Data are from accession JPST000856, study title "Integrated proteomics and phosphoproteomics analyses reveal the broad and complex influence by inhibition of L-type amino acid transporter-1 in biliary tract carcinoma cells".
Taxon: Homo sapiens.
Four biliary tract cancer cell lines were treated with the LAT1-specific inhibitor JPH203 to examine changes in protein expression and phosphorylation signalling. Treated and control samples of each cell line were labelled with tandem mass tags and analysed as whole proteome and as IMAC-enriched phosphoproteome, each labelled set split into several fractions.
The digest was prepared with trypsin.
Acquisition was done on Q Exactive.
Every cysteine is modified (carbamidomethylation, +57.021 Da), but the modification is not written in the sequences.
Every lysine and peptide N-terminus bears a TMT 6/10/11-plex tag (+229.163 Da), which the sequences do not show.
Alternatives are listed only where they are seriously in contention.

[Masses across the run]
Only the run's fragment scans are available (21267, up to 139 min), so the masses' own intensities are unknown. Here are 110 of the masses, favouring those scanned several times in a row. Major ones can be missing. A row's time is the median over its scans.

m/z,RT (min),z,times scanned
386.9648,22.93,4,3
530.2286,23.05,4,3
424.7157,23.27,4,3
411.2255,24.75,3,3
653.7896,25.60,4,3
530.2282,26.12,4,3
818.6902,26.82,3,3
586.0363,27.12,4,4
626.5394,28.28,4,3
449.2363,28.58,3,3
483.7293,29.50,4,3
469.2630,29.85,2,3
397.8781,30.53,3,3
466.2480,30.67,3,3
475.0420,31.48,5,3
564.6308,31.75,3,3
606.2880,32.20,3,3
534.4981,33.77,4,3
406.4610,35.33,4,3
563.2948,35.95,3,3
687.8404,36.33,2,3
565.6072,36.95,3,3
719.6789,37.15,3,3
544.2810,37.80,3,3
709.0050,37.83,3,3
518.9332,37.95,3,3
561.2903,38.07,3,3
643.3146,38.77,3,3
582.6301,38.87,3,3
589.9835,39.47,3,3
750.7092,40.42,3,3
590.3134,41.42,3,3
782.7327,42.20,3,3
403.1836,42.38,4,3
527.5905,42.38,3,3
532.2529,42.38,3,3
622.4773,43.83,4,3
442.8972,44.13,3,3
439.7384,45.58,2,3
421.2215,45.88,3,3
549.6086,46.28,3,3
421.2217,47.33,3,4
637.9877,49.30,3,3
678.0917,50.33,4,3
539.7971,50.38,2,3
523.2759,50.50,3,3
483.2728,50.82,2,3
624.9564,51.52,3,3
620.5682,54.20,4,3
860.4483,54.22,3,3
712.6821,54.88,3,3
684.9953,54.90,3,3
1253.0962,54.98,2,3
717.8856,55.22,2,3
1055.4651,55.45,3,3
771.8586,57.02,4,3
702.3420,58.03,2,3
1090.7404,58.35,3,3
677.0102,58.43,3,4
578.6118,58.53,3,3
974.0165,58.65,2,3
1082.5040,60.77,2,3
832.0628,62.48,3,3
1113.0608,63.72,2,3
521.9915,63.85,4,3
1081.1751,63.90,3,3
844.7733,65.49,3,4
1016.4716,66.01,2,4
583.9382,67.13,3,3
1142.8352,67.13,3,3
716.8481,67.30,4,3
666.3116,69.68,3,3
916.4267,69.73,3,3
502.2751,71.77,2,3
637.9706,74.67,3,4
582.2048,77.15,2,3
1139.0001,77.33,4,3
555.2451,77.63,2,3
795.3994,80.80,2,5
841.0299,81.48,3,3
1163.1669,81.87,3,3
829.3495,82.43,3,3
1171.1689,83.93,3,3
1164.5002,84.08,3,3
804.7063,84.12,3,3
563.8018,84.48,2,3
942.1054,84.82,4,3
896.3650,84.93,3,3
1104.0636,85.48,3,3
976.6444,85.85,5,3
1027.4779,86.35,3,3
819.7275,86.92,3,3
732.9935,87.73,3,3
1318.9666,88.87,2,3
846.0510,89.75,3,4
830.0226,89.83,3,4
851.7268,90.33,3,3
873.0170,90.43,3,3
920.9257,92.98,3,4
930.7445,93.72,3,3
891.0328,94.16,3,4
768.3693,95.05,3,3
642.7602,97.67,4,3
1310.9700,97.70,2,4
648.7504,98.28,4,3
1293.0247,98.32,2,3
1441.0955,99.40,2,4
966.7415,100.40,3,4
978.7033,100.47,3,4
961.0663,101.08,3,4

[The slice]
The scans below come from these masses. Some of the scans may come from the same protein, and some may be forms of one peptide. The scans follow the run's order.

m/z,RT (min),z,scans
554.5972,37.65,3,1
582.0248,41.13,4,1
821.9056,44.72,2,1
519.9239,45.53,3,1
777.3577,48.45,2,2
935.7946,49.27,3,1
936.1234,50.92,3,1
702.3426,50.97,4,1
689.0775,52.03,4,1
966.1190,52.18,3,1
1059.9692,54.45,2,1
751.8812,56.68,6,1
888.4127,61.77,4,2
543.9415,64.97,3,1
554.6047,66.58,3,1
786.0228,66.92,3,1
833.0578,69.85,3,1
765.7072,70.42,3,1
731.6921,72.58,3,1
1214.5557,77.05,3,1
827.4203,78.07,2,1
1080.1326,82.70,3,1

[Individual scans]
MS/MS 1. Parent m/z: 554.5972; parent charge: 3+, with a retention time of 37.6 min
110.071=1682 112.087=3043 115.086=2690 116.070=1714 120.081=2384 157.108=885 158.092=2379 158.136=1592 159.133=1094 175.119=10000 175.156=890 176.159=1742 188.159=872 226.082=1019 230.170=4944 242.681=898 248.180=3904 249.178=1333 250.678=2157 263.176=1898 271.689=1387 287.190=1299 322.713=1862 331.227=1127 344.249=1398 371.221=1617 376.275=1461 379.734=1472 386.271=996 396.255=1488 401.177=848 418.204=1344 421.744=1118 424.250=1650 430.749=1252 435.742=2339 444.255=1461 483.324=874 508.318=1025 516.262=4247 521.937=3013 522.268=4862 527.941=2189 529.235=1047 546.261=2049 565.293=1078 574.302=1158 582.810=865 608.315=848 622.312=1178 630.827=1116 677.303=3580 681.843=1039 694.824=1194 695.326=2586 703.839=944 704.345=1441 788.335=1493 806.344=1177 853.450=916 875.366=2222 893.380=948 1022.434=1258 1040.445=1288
Top hit: RRFS[Phospho]EMQNER
Confidence in the match: high, 99%
Identified fragments:
m/z 175.119: y(1)
m/z 230.170: tag ion
m/z 522.268: p-H3PO4^3 M+1
m/z 677.303: y(5)
m/z 112.087: immonium R-NH3
m/z 521.937: p-H3PO4^3
m/z 120.081: immonium F
m/z 158.092: y(1)-NH3
m/z 875.366: y(7)-H3PO4
m/z 546.261: y(4)
m/z 263.176: b(2)-NH3^2
m/z 788.335: y(6)-H2O
m/z 379.734: b(4)-H3PO4^2
m/z 444.255: b(5)-H3PO4^2
m/z 271.689: b(2)^2
m/z 418.204: y(3)
m/z 1022.434: y(8)-H3PO4
m/z 806.344: y(6)
m/z 630.827: b(8)-H3PO4^2
m/z 529.235: y(4)-NH3
m/z 386.271: b(1)
m/z 157.108: y(1)-H2O
m/z 401.177: y(3)-NH3

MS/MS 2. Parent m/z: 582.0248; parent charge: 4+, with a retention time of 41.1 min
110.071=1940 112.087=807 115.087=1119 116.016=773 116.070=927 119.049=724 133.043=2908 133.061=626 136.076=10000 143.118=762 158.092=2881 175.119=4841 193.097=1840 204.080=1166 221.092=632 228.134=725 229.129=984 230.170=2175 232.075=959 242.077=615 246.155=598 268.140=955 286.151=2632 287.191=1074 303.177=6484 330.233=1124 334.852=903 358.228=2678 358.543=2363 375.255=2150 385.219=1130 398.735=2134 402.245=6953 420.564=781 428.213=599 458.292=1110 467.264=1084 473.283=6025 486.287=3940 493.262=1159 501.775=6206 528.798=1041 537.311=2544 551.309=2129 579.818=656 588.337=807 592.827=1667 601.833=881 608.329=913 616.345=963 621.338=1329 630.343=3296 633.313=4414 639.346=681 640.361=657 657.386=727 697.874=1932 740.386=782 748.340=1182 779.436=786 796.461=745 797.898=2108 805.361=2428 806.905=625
Top hit: GAQPGRHS[Phospho]VTGYGDCAVGAR
Confidence in the match: high, 98%
Identified fragments:
m/z 136.076: immonium Y
m/z 402.245: y(4)
m/z 303.177: y(3)
m/z 501.775: b(8)-H3PO4^2
m/z 473.283: y(5)
m/z 175.119: y(1)
m/z 633.313: y(6)
m/z 486.287: b(3)
m/z 630.343: b(11)-H3PO4^2
m/z 133.043: immonium C(cam)
m/z 158.092: y(1)-NH3
m/z 358.228: b(2)
m/z 286.151: y(3)-NH3
m/z 805.361: y(8)
m/z 230.170: tag ion
m/z 398.735: b(6)^2
m/z 551.309: b(9)-H3PO4^2
m/z 797.898: b(14)-H3PO4^2
m/z 110.071: immonium H
m/z 193.097: int. GY-CO
m/z 748.340: y(7)
m/z 204.080: int. CA-CO
m/z 385.219: y(4)-NH3
m/z 330.233: a(2)
m/z 458.292: a(3)
m/z 467.264: b(7)^2
m/z 287.191: b(1)
m/z 229.129: y(2)-NH3
m/z 232.075: int. CA
m/z 601.833: b(10)-H3PO4^2
m/z 112.087: immonium R-NH3
m/z 779.436: b(6)-NH3
m/z 740.386: b(13)-H3PO4^2
m/z 796.461: b(6)
m/z 228.134: int. AVG
m/z 640.361: b(5)
m/z 221.092: int. GY
m/z 246.155: y(2)

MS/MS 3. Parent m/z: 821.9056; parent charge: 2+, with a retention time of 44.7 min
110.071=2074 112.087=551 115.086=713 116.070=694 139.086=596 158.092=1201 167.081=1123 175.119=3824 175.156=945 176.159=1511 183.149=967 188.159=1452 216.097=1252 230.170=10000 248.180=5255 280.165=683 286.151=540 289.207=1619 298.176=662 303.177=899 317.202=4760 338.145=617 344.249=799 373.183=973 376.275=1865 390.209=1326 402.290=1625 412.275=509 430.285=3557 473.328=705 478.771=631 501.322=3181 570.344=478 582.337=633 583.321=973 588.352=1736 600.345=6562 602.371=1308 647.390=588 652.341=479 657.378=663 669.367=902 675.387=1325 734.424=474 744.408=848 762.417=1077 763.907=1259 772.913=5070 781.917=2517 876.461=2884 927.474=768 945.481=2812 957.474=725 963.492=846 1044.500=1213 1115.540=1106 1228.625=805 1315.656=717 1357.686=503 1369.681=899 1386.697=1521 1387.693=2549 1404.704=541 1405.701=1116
Top hit: SLASSSNS[Phospho]PISQR
Confidence in the match: high, 99%
Identified fragments:
m/z 230.170: tag ion
m/z 600.345: y(5)
m/z 772.913: p-H3PO4^2
m/z 317.202: b(1)
m/z 175.119: y(1)
m/z 430.285: b(2)
m/z 501.322: b(3)
m/z 876.461: b(7)
m/z 945.481: b(8)-H3PO4
m/z 588.352: b(4)
m/z 402.290: a(2)
m/z 289.207: a(1)
m/z 390.209: y(3)
m/z 675.387: b(5)
m/z 216.097: int. SQ
m/z 1044.500: y(10)-H3PO4
m/z 158.092: y(1)-NH3
m/z 1115.540: y(11)-H3PO4
m/z 762.417: b(6)
m/z 583.321: y(5)-NH3
m/z 373.183: y(3)-NH3
m/z 669.367: y(6)-H3PO4
m/z 303.177: y(2)
m/z 744.408: b(6)-H2O
m/z 1228.625: y(12)-H3PO4
m/z 957.474: y(9)-H3PO4
m/z 473.328: a(3)
m/z 280.165: int. PIS-H2O
m/z 657.378: b(5)-H2O
m/z 298.176: int. PIS
m/z 582.337: y(5)-H2O
m/z 647.390: a(5)
m/z 112.087: immonium R-NH3
m/z 286.151: y(2)-NH3
m/z 412.275: b(2)-H2O
m/z 570.344: b(4)-H2O
m/z 734.424: a(6)

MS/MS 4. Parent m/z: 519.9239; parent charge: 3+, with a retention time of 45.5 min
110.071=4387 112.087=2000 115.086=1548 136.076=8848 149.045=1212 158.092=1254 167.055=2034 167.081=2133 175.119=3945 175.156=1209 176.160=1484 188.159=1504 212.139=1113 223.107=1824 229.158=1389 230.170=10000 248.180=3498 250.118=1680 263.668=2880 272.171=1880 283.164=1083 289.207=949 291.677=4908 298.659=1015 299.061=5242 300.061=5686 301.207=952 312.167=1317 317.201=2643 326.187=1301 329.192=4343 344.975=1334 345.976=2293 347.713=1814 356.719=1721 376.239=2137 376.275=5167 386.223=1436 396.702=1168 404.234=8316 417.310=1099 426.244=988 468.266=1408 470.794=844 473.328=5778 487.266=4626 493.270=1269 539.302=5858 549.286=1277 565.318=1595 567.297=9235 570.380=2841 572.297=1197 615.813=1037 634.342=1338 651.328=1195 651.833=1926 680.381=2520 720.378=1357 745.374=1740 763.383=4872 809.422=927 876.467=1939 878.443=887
Top hit: SSYLES[Phospho]PRGPR
Confidence in the match: high, 99%
Identified fragments:
m/z 230.170: tag ion
m/z 567.297: b(3)
m/z 136.076: immonium Y
m/z 404.234: b(2)
m/z 539.302: a(3)
m/z 291.677: y(5)^2
m/z 487.266: p-H3PO4^3
m/z 329.192: y(3)
m/z 175.119: y(1)
m/z 317.201: b(1)
m/z 680.381: b(4)
m/z 376.239: a(2)
m/z 112.087: immonium R-NH3
m/z 272.171: y(2)
m/z 565.318: y(5)-NH3
m/z 386.223: b(2)-H2O
m/z 468.266: y(4)-NH3
m/z 312.167: y(3)-NH3
m/z 326.187: y(6)-H3PO4^2
m/z 549.286: b(3)-H2O
m/z 158.092: y(1)-NH3
m/z 572.297: y(10)-H3PO4^2
m/z 283.164: y(5)-NH3^2
m/z 289.207: a(1)
m/z 809.422: b(5)
m/z 878.443: b(6)-H3PO4

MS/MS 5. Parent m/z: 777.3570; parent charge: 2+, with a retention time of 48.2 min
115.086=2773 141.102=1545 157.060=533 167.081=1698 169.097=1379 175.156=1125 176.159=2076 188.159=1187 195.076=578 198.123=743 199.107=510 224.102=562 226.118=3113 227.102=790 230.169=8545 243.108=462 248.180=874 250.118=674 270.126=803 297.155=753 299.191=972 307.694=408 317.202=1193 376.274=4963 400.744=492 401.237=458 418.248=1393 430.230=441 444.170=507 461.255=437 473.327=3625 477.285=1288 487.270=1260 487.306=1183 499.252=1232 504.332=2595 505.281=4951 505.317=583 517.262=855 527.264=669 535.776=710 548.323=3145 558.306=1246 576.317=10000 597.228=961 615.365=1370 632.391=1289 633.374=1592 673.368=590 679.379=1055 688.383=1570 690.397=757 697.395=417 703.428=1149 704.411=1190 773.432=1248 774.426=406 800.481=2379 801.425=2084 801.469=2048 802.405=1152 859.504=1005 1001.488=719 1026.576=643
Top hit: SMS[Phospho]PTST[Phospho]PK
Confidence in the match: very low, 30%
Alternatives: S[Phospho]MS[Phospho]PTSTPK (very low, 25%); S[Phospho]MSPTST[Phospho]PK (very low, 10%); SMSPTS[Phospho]T[Phospho]PK (very low, 5%)
These differ only in where the modification sits.
Identified fragments under the best match:
m/z 230.169: tag ion
m/z 376.274: y(1)
m/z 473.327: y(2)
m/z 317.202: b(1)
m/z 802.405: b(6)-H3PO4
m/z 597.228: b(3)-H2O
m/z 517.262: b(3)-H3PO4
m/z 430.230: b(2)-H2O

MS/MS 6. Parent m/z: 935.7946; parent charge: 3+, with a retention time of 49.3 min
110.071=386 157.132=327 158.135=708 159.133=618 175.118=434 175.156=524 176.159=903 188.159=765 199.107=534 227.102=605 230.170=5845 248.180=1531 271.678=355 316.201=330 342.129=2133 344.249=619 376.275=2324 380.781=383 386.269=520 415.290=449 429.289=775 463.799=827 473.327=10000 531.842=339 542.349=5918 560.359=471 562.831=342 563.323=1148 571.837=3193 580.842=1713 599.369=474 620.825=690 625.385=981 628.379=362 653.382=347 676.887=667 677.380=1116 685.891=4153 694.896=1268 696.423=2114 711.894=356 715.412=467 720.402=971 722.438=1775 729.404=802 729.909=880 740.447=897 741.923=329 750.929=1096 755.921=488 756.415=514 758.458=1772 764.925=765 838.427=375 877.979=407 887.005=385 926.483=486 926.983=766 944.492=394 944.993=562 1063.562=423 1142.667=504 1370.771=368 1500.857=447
Top hit: RKNS[Phospho]TDLDSAPEDPTS[Phospho]PK
Confidence in the match: medium, 80%
Alternatives: RKNS[Phospho]TDLDSAPEDPT[Phospho]SPK (very low, 15%)
These differ only in where the modification sits.
Identified fragments under the best match:
m/z 473.327: y(2)
m/z 542.349: y(3)-H3PO4
m/z 230.170: tag ion
m/z 685.891: b(8)-H3PO4^2
m/z 571.837: b(6)-H3PO4^2
m/z 376.275: y(1)
m/z 342.129: int. PED
m/z 740.447: y(5)-H3PO4
m/z 729.909: b(9)-H3PO4^2 M+1
m/z 463.799: b(4)-H3PO4^2
m/z 729.404: b(9)-H3PO4^2
m/z 429.289: b(3)^2
m/z 764.925: b(10)-H3PO4^2
m/z 620.825: b(6)^2
m/z 227.102: int. PE
m/z 199.107: int. PT
m/z 386.269: b(1)
m/z 1142.667: b(6)-H3PO4
m/z 877.979: b(12)-H3PO4^2
m/z 838.427: y(5)
m/z 1370.771: b(8)-H3PO4
m/z 628.379: b(7)-H3PO4^2
m/z 271.678: y(3)-H3PO4^2

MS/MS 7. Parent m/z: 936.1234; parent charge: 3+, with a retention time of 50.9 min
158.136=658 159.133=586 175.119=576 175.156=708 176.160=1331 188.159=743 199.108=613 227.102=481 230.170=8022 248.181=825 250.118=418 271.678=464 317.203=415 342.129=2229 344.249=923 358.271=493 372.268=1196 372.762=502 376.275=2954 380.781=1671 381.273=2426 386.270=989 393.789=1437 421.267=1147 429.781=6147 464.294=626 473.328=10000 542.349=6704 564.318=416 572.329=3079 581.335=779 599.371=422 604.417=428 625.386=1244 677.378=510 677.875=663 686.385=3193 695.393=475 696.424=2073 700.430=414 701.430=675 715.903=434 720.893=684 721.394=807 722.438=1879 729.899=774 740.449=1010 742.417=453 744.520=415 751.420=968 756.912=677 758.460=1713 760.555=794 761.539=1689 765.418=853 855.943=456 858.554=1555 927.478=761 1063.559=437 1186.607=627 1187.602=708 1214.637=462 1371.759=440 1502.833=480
Top hit: RKN[Deamidated]S[Phospho]TDLDS[Phospho]APEDPTSPK
Confidence in the match: low, 55%
Identified fragments:
m/z 473.328: y(2)
m/z 230.170: tag ion
m/z 542.349: y(3)-H2O
m/z 429.781: b(3)^2
m/z 686.385: b(8)-H3PO4^2
m/z 572.329: b(6)-H3PO4^2
m/z 376.275: y(1)
m/z 342.129: int. PED
m/z 758.460: y(5)
m/z 858.554: b(3)
m/z 372.268: b(2)^2
m/z 421.267: b(3)-NH3^2
m/z 740.449: y(5)-H2O
m/z 386.270: b(1)
m/z 464.294: b(4)-H3PO4^2
m/z 199.108: int. PT
m/z 227.102: int. PE
m/z 271.678: y(3)-H2O^2
m/z 1371.759: b(8)-H3PO4

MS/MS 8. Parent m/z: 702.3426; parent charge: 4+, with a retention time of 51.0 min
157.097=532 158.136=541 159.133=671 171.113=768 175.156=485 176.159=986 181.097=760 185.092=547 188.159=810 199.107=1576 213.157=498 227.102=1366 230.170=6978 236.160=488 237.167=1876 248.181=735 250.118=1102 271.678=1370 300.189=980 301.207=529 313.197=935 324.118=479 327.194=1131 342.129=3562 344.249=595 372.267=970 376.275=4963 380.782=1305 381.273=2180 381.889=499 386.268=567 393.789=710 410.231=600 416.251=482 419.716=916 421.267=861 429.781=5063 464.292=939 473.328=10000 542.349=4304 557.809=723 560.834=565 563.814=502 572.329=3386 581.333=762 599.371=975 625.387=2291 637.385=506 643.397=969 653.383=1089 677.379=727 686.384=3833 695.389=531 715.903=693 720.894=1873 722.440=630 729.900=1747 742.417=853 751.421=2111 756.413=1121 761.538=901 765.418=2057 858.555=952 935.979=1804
Top hit: RKN[Deamidated]S[Phospho]TDLDSAPEDPTS[Phospho]PK
Confidence in the match: medium, 70%
Identified fragments:
m/z 473.328: y(2)
m/z 230.170: tag ion
m/z 429.781: b(3)^2
m/z 376.275: y(1)
m/z 542.349: y(3)-H3PO4
m/z 686.384: b(8)-H3PO4^2
m/z 342.129: int. PED
m/z 572.329: b(6)-H3PO4^2
m/z 765.418: b(10)-H3PO4^2
m/z 237.167: y(2)^2
m/z 935.979: b(13)-H3PO4^2
m/z 729.900: b(9)-H3PO4^2
m/z 199.107: int. PT
m/z 271.678: y(3)-H3PO4^2
m/z 227.102: int. PE
m/z 372.267: b(2)^2
m/z 643.397: y(4)-H3PO4
m/z 858.555: b(3)
m/z 464.292: b(4)-H3PO4^2
m/z 419.716: y(5)^2
m/z 421.267: b(3)-NH3^2
m/z 171.113: int. PT-CO
m/z 181.097: int. PT-H2O
m/z 386.268: b(1)
m/z 324.118: int. PED-H2O

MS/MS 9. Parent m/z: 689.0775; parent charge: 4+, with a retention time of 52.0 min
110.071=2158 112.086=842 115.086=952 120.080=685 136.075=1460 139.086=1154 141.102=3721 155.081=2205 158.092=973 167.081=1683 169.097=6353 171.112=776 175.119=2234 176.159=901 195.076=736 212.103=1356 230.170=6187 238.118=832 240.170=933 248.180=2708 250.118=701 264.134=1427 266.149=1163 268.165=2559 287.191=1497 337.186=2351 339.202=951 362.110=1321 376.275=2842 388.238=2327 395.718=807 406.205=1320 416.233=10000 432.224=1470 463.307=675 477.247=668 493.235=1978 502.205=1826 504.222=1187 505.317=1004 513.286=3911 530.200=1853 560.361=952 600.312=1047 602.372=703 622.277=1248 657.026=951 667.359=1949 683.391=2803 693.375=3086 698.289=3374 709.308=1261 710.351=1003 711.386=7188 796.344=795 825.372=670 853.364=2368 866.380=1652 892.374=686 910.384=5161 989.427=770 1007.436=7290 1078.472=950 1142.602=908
Top hit: GEPPTPPS[Phospho]PAPAPAVAPGGSSESSSGR
Confidence in the match: fairly high, 90%
Alternatives: GEPPT[Phospho]PPSPAPAPAVAPGGSSESSSGR (very low, 5%)
These differ only in where the modification sits.
Identified fragments under the best match:
m/z 416.233: b(2)
m/z 1007.436: y(11)
m/z 711.386: b(5)
m/z 169.097: int. PA
m/z 230.170: tag ion
m/z 910.384: y(10)
m/z 513.286: b(3)
m/z 141.102: int. PA-CO
m/z 693.375: b(5)-H2O
m/z 683.391: a(5)
m/z 268.165: int. PAV
m/z 853.364: y(9)
m/z 337.186: int. PAPA
m/z 388.238: a(2)
m/z 175.119: y(1)
m/z 155.081: int. PG
m/z 493.235: y(5)
m/z 530.200: int. PPS[Phospho]PA
m/z 287.191: b(1)
m/z 212.103: int. PGG
m/z 362.110: int. PPS[Phospho]
m/z 406.205: y(4)
m/z 709.308: y(7)
m/z 622.277: y(6)
m/z 504.222: y(11)^2
m/z 266.149: int. PAP
m/z 158.092: y(1)-NH3
m/z 339.202: int. APAV
m/z 1078.472: y(12)
m/z 1142.602: b(10)-H3PO4
m/z 112.086: immonium R-NH3
m/z 238.118: y(5)-H2O^2
m/z 796.344: y(8)
m/z 171.112: int. AV
m/z 989.427: y(11)-H2O
m/z 892.374: y(10)-H2O

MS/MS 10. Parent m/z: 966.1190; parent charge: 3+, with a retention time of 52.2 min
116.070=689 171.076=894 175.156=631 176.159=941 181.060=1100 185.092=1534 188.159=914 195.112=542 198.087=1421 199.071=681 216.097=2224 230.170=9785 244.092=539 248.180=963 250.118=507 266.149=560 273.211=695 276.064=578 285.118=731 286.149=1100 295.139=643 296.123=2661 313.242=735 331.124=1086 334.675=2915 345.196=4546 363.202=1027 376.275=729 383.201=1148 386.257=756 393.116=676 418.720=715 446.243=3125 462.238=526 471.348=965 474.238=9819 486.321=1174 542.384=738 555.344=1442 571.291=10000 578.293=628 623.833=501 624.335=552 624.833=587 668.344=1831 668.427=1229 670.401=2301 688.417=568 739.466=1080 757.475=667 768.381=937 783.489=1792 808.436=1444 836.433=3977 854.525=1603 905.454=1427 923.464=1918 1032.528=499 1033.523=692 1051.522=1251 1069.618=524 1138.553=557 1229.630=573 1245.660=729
Top hit: DEPPPASQSTSQDCSQALKQS[Phospho]P
Confidence in the match: high, 99%
Identified fragments:
m/z 571.291: b(3)
m/z 474.238: b(2)
m/z 230.170: tag ion
m/z 345.196: b(1)
m/z 836.433: b(6)
m/z 446.243: a(2)
m/z 670.401: y(4)-H3PO4
m/z 216.097: int. SQ
m/z 923.464: b(7)
m/z 668.344: b(4)
m/z 783.489: y(5)-H3PO4
m/z 854.525: y(6)-H3PO4
m/z 185.092: y(2)-H3PO4
m/z 808.436: a(6)
m/z 905.454: b(7)-H2O
m/z 198.087: int. SQ-H2O
m/z 1051.522: b(8)
m/z 486.321: int. KQ
m/z 331.124: int. SQD
m/z 363.202: int. PPPA
m/z 471.348: int. LK
m/z 768.381: y(4)
m/z 542.384: int. ALK
m/z 116.070: y(1)
m/z 393.116: y(3)-H2O
m/z 578.293: int. PPPASQ
m/z 276.064: int. DC
m/z 266.149: int. PPA
m/z 1138.553: b(9)
m/z 195.112: int. PP
m/z 244.092: int. QD
m/z 1069.618: y(8)-H3PO4

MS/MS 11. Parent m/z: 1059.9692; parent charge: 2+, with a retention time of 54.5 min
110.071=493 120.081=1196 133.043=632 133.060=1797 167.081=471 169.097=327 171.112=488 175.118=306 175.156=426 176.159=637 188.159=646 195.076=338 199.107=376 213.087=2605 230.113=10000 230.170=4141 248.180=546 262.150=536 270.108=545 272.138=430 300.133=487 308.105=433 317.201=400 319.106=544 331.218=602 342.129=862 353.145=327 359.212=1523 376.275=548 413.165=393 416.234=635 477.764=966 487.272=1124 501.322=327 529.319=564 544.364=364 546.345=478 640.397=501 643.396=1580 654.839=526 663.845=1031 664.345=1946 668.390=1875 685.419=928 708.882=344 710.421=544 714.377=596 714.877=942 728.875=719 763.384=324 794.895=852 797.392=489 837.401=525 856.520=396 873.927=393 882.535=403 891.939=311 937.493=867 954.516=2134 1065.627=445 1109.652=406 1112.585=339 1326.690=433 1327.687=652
Top hit: EGLRPGDTTS[Phospho]TFCGTPN
Confidence in the match: very low, 30%
Alternatives: EGLRPGDTTST[Phospho]FCGTPN (very low, 30%); EGLRPGDTT[Phospho]STFCGTPN (very low, 20%); EGLRPGDT[Phospho]TSTFCGTPN (very low, 10%)
These differ only in where the modification sits.
Identified fragments under the best match:
m/z 230.113: y(2)
m/z 230.170: tag ion
m/z 213.087: y(2)-NH3
m/z 954.516: b(7)
m/z 668.390: b(4)-NH3
m/z 133.060: y(1)
m/z 359.212: b(1)
m/z 120.081: immonium F
m/z 663.845: b(11)-H3PO4^2
m/z 685.419: b(4)
m/z 937.493: b(7)-NH3
m/z 1327.687: b(11)-H3PO4 M+1
m/z 416.234: b(2)
m/z 133.043: immonium C(cam)
m/z 331.218: a(1)
m/z 529.319: b(3)
m/z 270.108: int. PGD
m/z 319.106: int. CGT
m/z 171.112: int. GL
m/z 1326.690: b(11)-H3PO4
m/z 308.105: int. FC
m/z 199.107: int. TP
m/z 501.322: a(3)

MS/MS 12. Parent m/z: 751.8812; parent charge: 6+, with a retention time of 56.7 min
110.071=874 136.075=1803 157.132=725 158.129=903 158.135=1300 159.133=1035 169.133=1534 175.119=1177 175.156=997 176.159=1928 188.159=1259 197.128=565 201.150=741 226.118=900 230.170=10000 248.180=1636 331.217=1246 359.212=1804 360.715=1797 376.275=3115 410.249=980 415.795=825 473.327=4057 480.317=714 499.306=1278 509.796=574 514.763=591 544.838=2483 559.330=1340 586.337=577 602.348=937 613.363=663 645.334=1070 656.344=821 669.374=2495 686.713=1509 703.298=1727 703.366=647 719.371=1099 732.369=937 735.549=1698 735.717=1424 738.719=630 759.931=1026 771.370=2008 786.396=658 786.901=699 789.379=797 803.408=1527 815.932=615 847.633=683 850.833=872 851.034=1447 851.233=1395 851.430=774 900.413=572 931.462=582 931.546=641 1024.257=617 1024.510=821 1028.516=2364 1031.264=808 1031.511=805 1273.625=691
Top hit: no peptide assigned

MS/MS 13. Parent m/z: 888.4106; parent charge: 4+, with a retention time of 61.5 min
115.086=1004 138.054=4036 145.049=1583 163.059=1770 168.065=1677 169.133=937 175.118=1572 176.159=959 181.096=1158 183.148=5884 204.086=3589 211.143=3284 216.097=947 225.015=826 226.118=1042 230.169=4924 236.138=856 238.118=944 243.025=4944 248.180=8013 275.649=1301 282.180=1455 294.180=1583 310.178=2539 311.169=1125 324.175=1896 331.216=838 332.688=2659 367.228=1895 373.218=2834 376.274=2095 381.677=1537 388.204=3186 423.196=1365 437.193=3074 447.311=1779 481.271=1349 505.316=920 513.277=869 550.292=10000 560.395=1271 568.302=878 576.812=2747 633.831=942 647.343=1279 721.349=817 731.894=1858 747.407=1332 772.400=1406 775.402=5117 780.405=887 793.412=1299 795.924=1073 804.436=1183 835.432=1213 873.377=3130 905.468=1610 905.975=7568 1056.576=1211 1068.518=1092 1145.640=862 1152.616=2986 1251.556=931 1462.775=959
Top hit: unassigned

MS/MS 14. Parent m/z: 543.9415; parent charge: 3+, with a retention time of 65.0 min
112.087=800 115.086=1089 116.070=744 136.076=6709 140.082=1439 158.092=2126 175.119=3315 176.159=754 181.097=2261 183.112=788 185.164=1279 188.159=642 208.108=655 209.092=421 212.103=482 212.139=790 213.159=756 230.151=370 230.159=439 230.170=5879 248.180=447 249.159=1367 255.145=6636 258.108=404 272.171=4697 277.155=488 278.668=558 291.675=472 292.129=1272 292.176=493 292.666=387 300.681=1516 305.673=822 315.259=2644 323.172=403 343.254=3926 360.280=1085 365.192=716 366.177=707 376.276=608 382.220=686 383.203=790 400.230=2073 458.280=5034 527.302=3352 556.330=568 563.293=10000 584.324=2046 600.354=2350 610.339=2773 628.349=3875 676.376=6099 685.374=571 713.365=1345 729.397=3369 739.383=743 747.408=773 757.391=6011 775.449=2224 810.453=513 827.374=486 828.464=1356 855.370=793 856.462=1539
Top hit: IDS[Phospho]TEVIYQPR
Confidence in the match: medium, 75%
Alternatives: IDST[Phospho]EVIYQPR (very low, 25%)
These differ only in where the modification sits.
Identified fragments under the best match:
m/z 563.293: y(4)
m/z 136.076: immonium Y
m/z 255.145: y(2)-NH3
m/z 676.376: y(5)
m/z 757.391: b(5)-H3PO4
m/z 230.170: tag ion
m/z 458.280: b(2)
m/z 272.171: y(2)
m/z 343.254: b(1)
m/z 628.349: b(4)-H3PO4
m/z 527.302: b(3)-H3PO4
m/z 175.119: y(1)
m/z 315.259: a(1)
m/z 775.449: y(6)
m/z 158.092: y(1)-NH3
m/z 400.230: y(3)
m/z 856.462: b(6)-H3PO4
m/z 249.159: int. IY-CO
m/z 185.164: int. VI-CO
m/z 292.129: int. YQ
m/z 112.087: immonium R-NH3
m/z 855.370: b(5)
m/z 383.203: y(3)-NH3
m/z 213.159: int. VI
m/z 382.220: y(3)-H2O
m/z 277.155: int. IY
m/z 827.374: a(5)

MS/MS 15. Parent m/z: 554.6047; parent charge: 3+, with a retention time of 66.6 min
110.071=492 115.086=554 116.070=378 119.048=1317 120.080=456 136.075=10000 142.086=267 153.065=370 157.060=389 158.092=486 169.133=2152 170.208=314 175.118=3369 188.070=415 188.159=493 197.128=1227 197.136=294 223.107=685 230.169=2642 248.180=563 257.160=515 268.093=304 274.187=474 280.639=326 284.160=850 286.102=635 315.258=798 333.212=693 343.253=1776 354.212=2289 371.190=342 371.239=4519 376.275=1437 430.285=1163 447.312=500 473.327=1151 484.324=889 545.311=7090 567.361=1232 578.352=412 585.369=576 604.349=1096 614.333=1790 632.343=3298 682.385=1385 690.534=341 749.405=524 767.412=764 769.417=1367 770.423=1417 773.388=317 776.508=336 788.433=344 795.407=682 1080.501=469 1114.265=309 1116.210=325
Top hit: LSDSYS[Phospho]N[Deamidated]TLPVR
Confidence in the match: fairly high, 90%
Identified fragments:
m/z 136.075: immonium Y
m/z 545.311: b(3)
m/z 371.239: y(3)
m/z 175.118: y(1)
m/z 632.343: b(4)
m/z 230.169: tag ion
m/z 354.212: y(3)-NH3
m/z 169.133: int. PV-CO
m/z 614.333: b(4)-H2O
m/z 343.253: b(1)
m/z 682.385: y(6)-H2O
m/z 769.417: y(7)-H3PO4
m/z 567.361: y(5)-H2O
m/z 197.128: int. PV
m/z 430.285: b(2)
m/z 604.349: a(4)
m/z 484.324: y(4)
m/z 315.258: a(1)
m/z 767.412: a(5)
m/z 795.407: b(5)
m/z 585.369: y(5)
m/z 257.160: y(2)-NH3
m/z 158.092: y(1)-NH3
m/z 274.187: y(2)
m/z 1080.501: b(8)-H3PO4

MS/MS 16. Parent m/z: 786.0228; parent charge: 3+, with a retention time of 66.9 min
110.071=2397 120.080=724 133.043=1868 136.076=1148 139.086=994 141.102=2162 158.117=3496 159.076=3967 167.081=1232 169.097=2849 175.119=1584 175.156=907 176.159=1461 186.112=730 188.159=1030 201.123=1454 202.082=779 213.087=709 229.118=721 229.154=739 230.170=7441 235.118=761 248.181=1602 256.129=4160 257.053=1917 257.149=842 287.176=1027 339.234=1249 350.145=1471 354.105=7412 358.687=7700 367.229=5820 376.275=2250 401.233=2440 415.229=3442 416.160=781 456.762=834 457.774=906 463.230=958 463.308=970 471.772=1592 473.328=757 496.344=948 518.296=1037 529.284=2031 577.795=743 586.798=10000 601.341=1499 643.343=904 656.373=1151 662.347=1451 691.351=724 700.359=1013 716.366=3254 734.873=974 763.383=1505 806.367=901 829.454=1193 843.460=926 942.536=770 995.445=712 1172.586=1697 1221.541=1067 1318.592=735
Top hit: HPHDIIDDINSGAVECPAS[Phospho]
Confidence in the match: medium, 70%
Alternatives: HPHDIIDDINS[Phospho]GAVECPAS (very low, 30%)
These differ only in where the modification sits.
Identified fragments under the best match:
m/z 586.798: b(8)^2
m/z 358.687: b(4)^2
m/z 230.170: tag ion
m/z 354.105: y(3)
m/z 367.229: b(1)
m/z 256.129: y(3)-H3PO4
m/z 159.076: y(2)-H3PO4
m/z 415.229: b(5)^2
m/z 716.366: b(4)
m/z 169.097: int. PA
m/z 110.071: immonium H
m/z 141.102: int. PA-CO
m/z 529.284: b(7)^2
m/z 257.053: y(2)
m/z 133.043: immonium C(cam)
m/z 1172.586: b(8)
m/z 471.772: b(6)^2
m/z 763.383: b(12)-H2O^2
m/z 601.341: b(3)
m/z 350.145: int. PHD
m/z 201.123: int. DI-CO
m/z 339.234: a(1)
m/z 829.454: b(5)
m/z 700.359: b(10)^2
m/z 734.873: b(11)-H2O^2
m/z 463.230: int. PHDI
m/z 643.343: b(9)^2
m/z 416.160: y(4)-H3PO4
m/z 202.082: int. NS
m/z 942.536: b(6)
m/z 235.118: int. PH
m/z 577.795: b(8)-H2O^2
m/z 691.351: b(10)-H2O^2
m/z 229.118: int. DI

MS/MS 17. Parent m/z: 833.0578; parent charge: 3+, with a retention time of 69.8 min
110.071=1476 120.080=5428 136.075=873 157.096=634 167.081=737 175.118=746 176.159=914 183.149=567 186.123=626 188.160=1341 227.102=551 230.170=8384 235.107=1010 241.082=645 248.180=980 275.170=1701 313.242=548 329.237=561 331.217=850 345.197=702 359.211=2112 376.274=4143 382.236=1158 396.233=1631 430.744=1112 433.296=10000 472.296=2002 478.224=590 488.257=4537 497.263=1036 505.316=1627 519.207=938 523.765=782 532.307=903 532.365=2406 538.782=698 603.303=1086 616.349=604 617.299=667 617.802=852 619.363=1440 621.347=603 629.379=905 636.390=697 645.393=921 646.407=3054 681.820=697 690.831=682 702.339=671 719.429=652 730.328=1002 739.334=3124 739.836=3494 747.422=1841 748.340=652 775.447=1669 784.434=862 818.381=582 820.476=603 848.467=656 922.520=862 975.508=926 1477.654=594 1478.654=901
Top hit: YRIES[Phospho]DEEEDFENVGK
Confidence in the match: high, 99%
Identified fragments:
m/z 433.296: y(2)
m/z 230.170: tag ion
m/z 120.080: immonium F
m/z 488.257: b(6)-H3PO4^2
m/z 376.274: y(1)
m/z 739.836: b(10)-H3PO4^2 M+1
m/z 739.334: b(10)-H3PO4^2
m/z 646.407: y(4)
m/z 532.365: y(3)
m/z 275.170: b(2)^2
m/z 775.447: y(5)
m/z 396.233: b(4)^2
m/z 430.744: b(5)-H3PO4^2
m/z 975.508: b(6)-H3PO4
m/z 645.393: b(3)-NH3
m/z 629.379: y(4)-NH3
m/z 532.307: b(2)-NH3
m/z 1478.654: b(10)-H3PO4 M+1
m/z 136.075: immonium Y
m/z 922.520: y(6)
m/z 617.802: b(8)-H3PO4^2 M+1
m/z 681.820: b(9)-H3PO4^2
m/z 617.299: b(8)-H3PO4^2
m/z 157.096: int. VG
m/z 1477.654: b(10)-H3PO4

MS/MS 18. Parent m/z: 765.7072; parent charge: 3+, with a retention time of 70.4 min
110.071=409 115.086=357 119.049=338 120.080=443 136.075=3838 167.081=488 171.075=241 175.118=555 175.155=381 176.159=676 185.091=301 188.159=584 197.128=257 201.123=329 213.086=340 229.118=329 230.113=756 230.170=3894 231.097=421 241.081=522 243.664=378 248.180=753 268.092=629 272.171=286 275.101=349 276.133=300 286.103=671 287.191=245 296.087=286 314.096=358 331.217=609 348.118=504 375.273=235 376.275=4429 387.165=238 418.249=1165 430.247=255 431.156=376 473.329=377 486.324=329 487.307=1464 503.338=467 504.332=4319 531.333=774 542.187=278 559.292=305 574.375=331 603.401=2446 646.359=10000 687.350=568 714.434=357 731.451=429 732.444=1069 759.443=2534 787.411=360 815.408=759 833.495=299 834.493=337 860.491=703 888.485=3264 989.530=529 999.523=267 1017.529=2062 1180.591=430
Top hit: TSLDIEEYS[Phospho]DTEVQK
Confidence in the match: fairly high, 90%
Identified fragments:
m/z 646.359: b(4)
m/z 376.275: y(1)
m/z 504.332: y(2)
m/z 230.170: tag ion
m/z 136.075: immonium Y
m/z 888.485: b(6)
m/z 759.443: b(5)
m/z 603.401: y(3)
m/z 1017.529: b(7)
m/z 487.307: y(2)-NH3
m/z 418.249: b(2)
m/z 732.444: y(4)
m/z 531.333: b(3)
m/z 860.491: a(6)
m/z 331.217: b(1)
m/z 989.530: a(7)
m/z 503.338: a(3)
m/z 1180.591: b(8)
m/z 731.451: a(5)
m/z 231.097: int. TE
m/z 714.434: y(4)-H2O
m/z 213.086: int. TE-H2O
m/z 201.123: int. SL
m/z 486.324: y(2)-H2O
m/z 229.118: int. LD
m/z 833.495: y(5)
m/z 999.523: b(7)-H2O

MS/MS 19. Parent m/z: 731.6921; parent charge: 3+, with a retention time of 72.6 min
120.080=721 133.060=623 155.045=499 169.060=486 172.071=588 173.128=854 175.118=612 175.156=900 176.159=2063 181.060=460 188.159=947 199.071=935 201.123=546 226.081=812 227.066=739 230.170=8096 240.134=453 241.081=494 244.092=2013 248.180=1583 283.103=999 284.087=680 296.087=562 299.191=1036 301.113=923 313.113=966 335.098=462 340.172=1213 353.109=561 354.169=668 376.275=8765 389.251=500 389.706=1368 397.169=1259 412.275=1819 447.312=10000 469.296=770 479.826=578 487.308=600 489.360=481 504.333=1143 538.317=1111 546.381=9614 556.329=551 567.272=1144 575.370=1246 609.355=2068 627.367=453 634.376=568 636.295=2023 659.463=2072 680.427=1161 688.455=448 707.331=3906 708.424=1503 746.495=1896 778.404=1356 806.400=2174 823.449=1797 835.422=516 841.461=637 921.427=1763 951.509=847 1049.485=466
Top hit: S[Phospho]IGS[Phospho]AVDQGNESIVAK
Confidence in the match: high, 99%
Identified fragments:
m/z 447.312: y(2)
m/z 546.381: y(3)
m/z 376.275: y(1)
m/z 230.170: tag ion
m/z 707.331: b(5)-H3PO4
m/z 806.400: b(6)-H3PO4
m/z 659.463: y(4)
m/z 636.295: b(4)-H3PO4
m/z 244.092: int. DQ
m/z 746.495: y(5)
m/z 412.275: b(2)-H3PO4
m/z 921.427: b(7)-H3PO4
m/z 397.169: b(1)
m/z 567.272: b(3)
m/z 301.113: int. DQG
m/z 173.128: int. SI-CO
m/z 469.296: b(3)-H3PO4
m/z 172.071: int. GN
m/z 201.123: int. SI
m/z 1049.485: b(8)-H3PO4

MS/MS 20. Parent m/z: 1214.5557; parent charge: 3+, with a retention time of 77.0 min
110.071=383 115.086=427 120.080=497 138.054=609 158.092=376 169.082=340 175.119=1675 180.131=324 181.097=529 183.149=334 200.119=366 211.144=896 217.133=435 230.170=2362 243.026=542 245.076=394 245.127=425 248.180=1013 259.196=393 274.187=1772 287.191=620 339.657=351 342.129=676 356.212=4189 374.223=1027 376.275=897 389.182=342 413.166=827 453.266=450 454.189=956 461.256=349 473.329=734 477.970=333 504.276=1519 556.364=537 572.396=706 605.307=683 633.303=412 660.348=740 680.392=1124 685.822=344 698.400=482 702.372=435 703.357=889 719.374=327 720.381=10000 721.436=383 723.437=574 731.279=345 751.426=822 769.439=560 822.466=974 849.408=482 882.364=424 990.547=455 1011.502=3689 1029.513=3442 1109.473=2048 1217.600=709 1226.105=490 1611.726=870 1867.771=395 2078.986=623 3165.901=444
Top hit: no reliable match

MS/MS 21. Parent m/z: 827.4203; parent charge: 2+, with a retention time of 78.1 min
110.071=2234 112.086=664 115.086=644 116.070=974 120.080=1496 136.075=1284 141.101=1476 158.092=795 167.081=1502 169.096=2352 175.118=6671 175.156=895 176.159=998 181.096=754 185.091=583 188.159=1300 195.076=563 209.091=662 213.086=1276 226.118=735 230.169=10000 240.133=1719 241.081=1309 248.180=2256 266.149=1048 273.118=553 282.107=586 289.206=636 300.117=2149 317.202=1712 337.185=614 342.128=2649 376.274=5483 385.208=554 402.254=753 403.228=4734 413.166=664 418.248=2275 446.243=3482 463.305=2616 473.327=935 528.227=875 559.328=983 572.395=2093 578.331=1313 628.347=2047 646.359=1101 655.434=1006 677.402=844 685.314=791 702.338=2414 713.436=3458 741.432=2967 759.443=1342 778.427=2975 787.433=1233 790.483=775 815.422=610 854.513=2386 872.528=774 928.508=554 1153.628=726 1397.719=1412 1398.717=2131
Top hit: SEIS[Phospho]LLPSDIDR
Confidence in the match: high, 99%
Identified fragments:
m/z 230.169: tag ion
m/z 175.118: y(1)
m/z 403.228: y(3)
m/z 446.243: b(2)
m/z 778.427: p-H3PO4^2
m/z 741.432: b(5)-H3PO4
m/z 702.338: y(6)
m/z 854.513: b(6)-H3PO4
m/z 418.248: a(2)
m/z 300.117: int. PSD
m/z 628.347: b(4)-H3PO4
m/z 317.202: b(1)
m/z 559.328: b(3)
m/z 528.227: int. PSDID
m/z 158.092: y(1)-NH3
m/z 685.314: y(6)-NH3
m/z 1153.628: b(9)-H3PO4
m/z 112.086: immonium R-NH3
m/z 289.206: a(1)
m/z 815.422: y(7)
m/z 282.107: int. PSD-H2O
m/z 928.508: y(8)
m/z 273.118: y(2)-NH3

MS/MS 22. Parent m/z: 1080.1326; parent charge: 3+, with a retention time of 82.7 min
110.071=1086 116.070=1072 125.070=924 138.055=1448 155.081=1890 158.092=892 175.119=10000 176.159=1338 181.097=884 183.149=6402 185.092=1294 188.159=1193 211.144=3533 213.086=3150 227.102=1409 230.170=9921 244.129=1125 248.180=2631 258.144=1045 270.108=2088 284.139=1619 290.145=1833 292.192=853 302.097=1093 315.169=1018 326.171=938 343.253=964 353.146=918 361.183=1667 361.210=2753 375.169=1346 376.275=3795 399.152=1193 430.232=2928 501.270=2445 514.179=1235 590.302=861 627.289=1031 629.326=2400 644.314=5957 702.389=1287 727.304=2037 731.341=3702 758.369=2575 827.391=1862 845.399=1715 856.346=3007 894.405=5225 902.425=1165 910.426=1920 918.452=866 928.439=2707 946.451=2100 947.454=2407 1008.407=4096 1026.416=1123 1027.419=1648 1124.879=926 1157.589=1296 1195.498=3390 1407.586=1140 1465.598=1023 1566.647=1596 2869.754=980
Top hit: MS[Phospho]AQESTPIM[Oxidation]NGVTGPDGEDYSPWADR at M+2
Confidence in the match: low, 60%
Alternatives: MS[Phospho]AQESTPIM[Oxidation]N[Deamidated]GVTGPDGEDYSPWADR at M+1 (low, 40%)
The extra dalton could be deamidation or an isotope peak.
Identified fragments under the best match:
m/z 175.119: y(1)
m/z 230.170: tag ion
m/z 183.149: int. PI-CO
m/z 644.314: y(5)
m/z 894.405: y(7)
m/z 731.341: y(6)
m/z 211.144: int. PI
m/z 1195.498: y(10)
m/z 213.086: int. PD
m/z 856.346: b(5)
m/z 430.232: b(2)-H3PO4
m/z 361.210: b(1)
m/z 758.369: b(5)-H3PO4
m/z 501.270: b(3)-H3PO4
m/z 947.454: b(7)-H3PO4 M+1
m/z 629.326: b(4)-H3PO4
m/z 946.451: b(7)-H3PO4
m/z 270.108: int. GPD
m/z 727.304: b(4)
m/z 155.081: int. GP
m/z 290.145: y(2)
m/z 845.399: b(6)-H3PO4
m/z 361.183: y(3)
m/z 1027.419: b(7)-H2O M+1
m/z 284.139: int. PW
m/z 375.169: int. IM[Oxidation]N
m/z 185.092: int. SP
m/z 514.179: int. PDGED
m/z 399.152: int. PDGE
m/z 1407.586: y(12)
m/z 1026.416: b(7)-H2O
m/z 302.097: int. DGE
m/z 258.144: int. GVT
m/z 627.289: y(5)-NH3
m/z 315.169: int. GVTG
m/z 158.092: y(1)-NH3
m/z 181.097: y(3)^2

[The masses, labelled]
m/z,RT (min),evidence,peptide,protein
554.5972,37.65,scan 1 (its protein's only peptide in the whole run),RRFS[Phospho]EMQNER,MTPAP (rests on one peptide)
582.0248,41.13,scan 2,GAQPGRHS[Phospho]VTGYGDCAVGAR,AJUBA
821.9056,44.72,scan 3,SLASSSNS[Phospho]PISQR,OSBPL11
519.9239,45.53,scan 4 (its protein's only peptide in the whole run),SSYLES[Phospho]PRGPR,YLPM1 (rests on one peptide)
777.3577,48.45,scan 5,SMS[Phospho]PTST[Phospho]PK (only a guess),"PCF11, if the peptide is right"
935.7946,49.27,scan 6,RKNS[Phospho]TDLDSAPEDPTS[Phospho]PK (site uncertain),CIC
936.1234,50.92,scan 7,RKN[Deamidated]S[Phospho]TDLDS[Phospho]APEDPTSPK (uncertain),"CIC, if the peptide is right"
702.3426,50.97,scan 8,RKN[Deamidated]S[Phospho]TDLDSAPEDPTS[Phospho]PK (uncertain),"CIC, if the peptide is right"
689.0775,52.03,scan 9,GEPPTPPS[Phospho]PAPAPAVAPGGSSESSSGR (site uncertain),CIC
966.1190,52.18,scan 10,DEPPPASQSTSQDCSQALKQS[Phospho]P,MIA3
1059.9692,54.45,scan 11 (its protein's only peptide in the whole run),EGLRPGDTTS[Phospho]TFCGTPN (site uncertain),PRKCI (rests on one peptide)
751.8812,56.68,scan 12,no label,-
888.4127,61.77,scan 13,no label,-
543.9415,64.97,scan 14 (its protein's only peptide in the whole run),IDS[Phospho]TEVIYQPR (site uncertain),STK11 (rests on one peptide)
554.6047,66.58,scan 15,LSDSYS[Phospho]N[Deamidated]TLPVR,BAIAP2
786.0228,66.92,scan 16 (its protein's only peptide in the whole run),HPHDIIDDINSGAVECPAS[Phospho] (site uncertain),RPL12 (rests on one peptide)
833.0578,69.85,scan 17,YRIES[Phospho]DEEEDFENVGK,RSF1
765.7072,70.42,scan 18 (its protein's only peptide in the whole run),TSLDIEEYS[Phospho]DTEVQK,TPMT (rests on one peptide)
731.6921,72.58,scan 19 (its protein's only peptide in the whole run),S[Phospho]IGS[Phospho]AVDQGNESIVAK,RACGAP1 (rests on one peptide)
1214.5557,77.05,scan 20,no label,-
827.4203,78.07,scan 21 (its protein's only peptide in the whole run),SEIS[Phospho]LLPSDIDR,GPD2 (rests on one peptide)
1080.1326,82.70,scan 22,MS[Phospho]AQESTPIM[Oxidation]NGVTGPDGEDYSPWADR at M+2 (uncertain),BAIAP2

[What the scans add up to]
- Scans 6 and 9: 2 peptides of Protein capicua homolog (CIC, Q96RK0). These scans cover residues 2196-2222 and 2303-2320 of its 2517 residues. Scans 7 and 8 may belong here too.
- Scans 15 and 22: 2 peptides of BAR/IMD domain-containing adapter protein 2 (BAIAP2, Q9UQB8). These scans cover residues 290-316 and 333-344 of its 552 residues.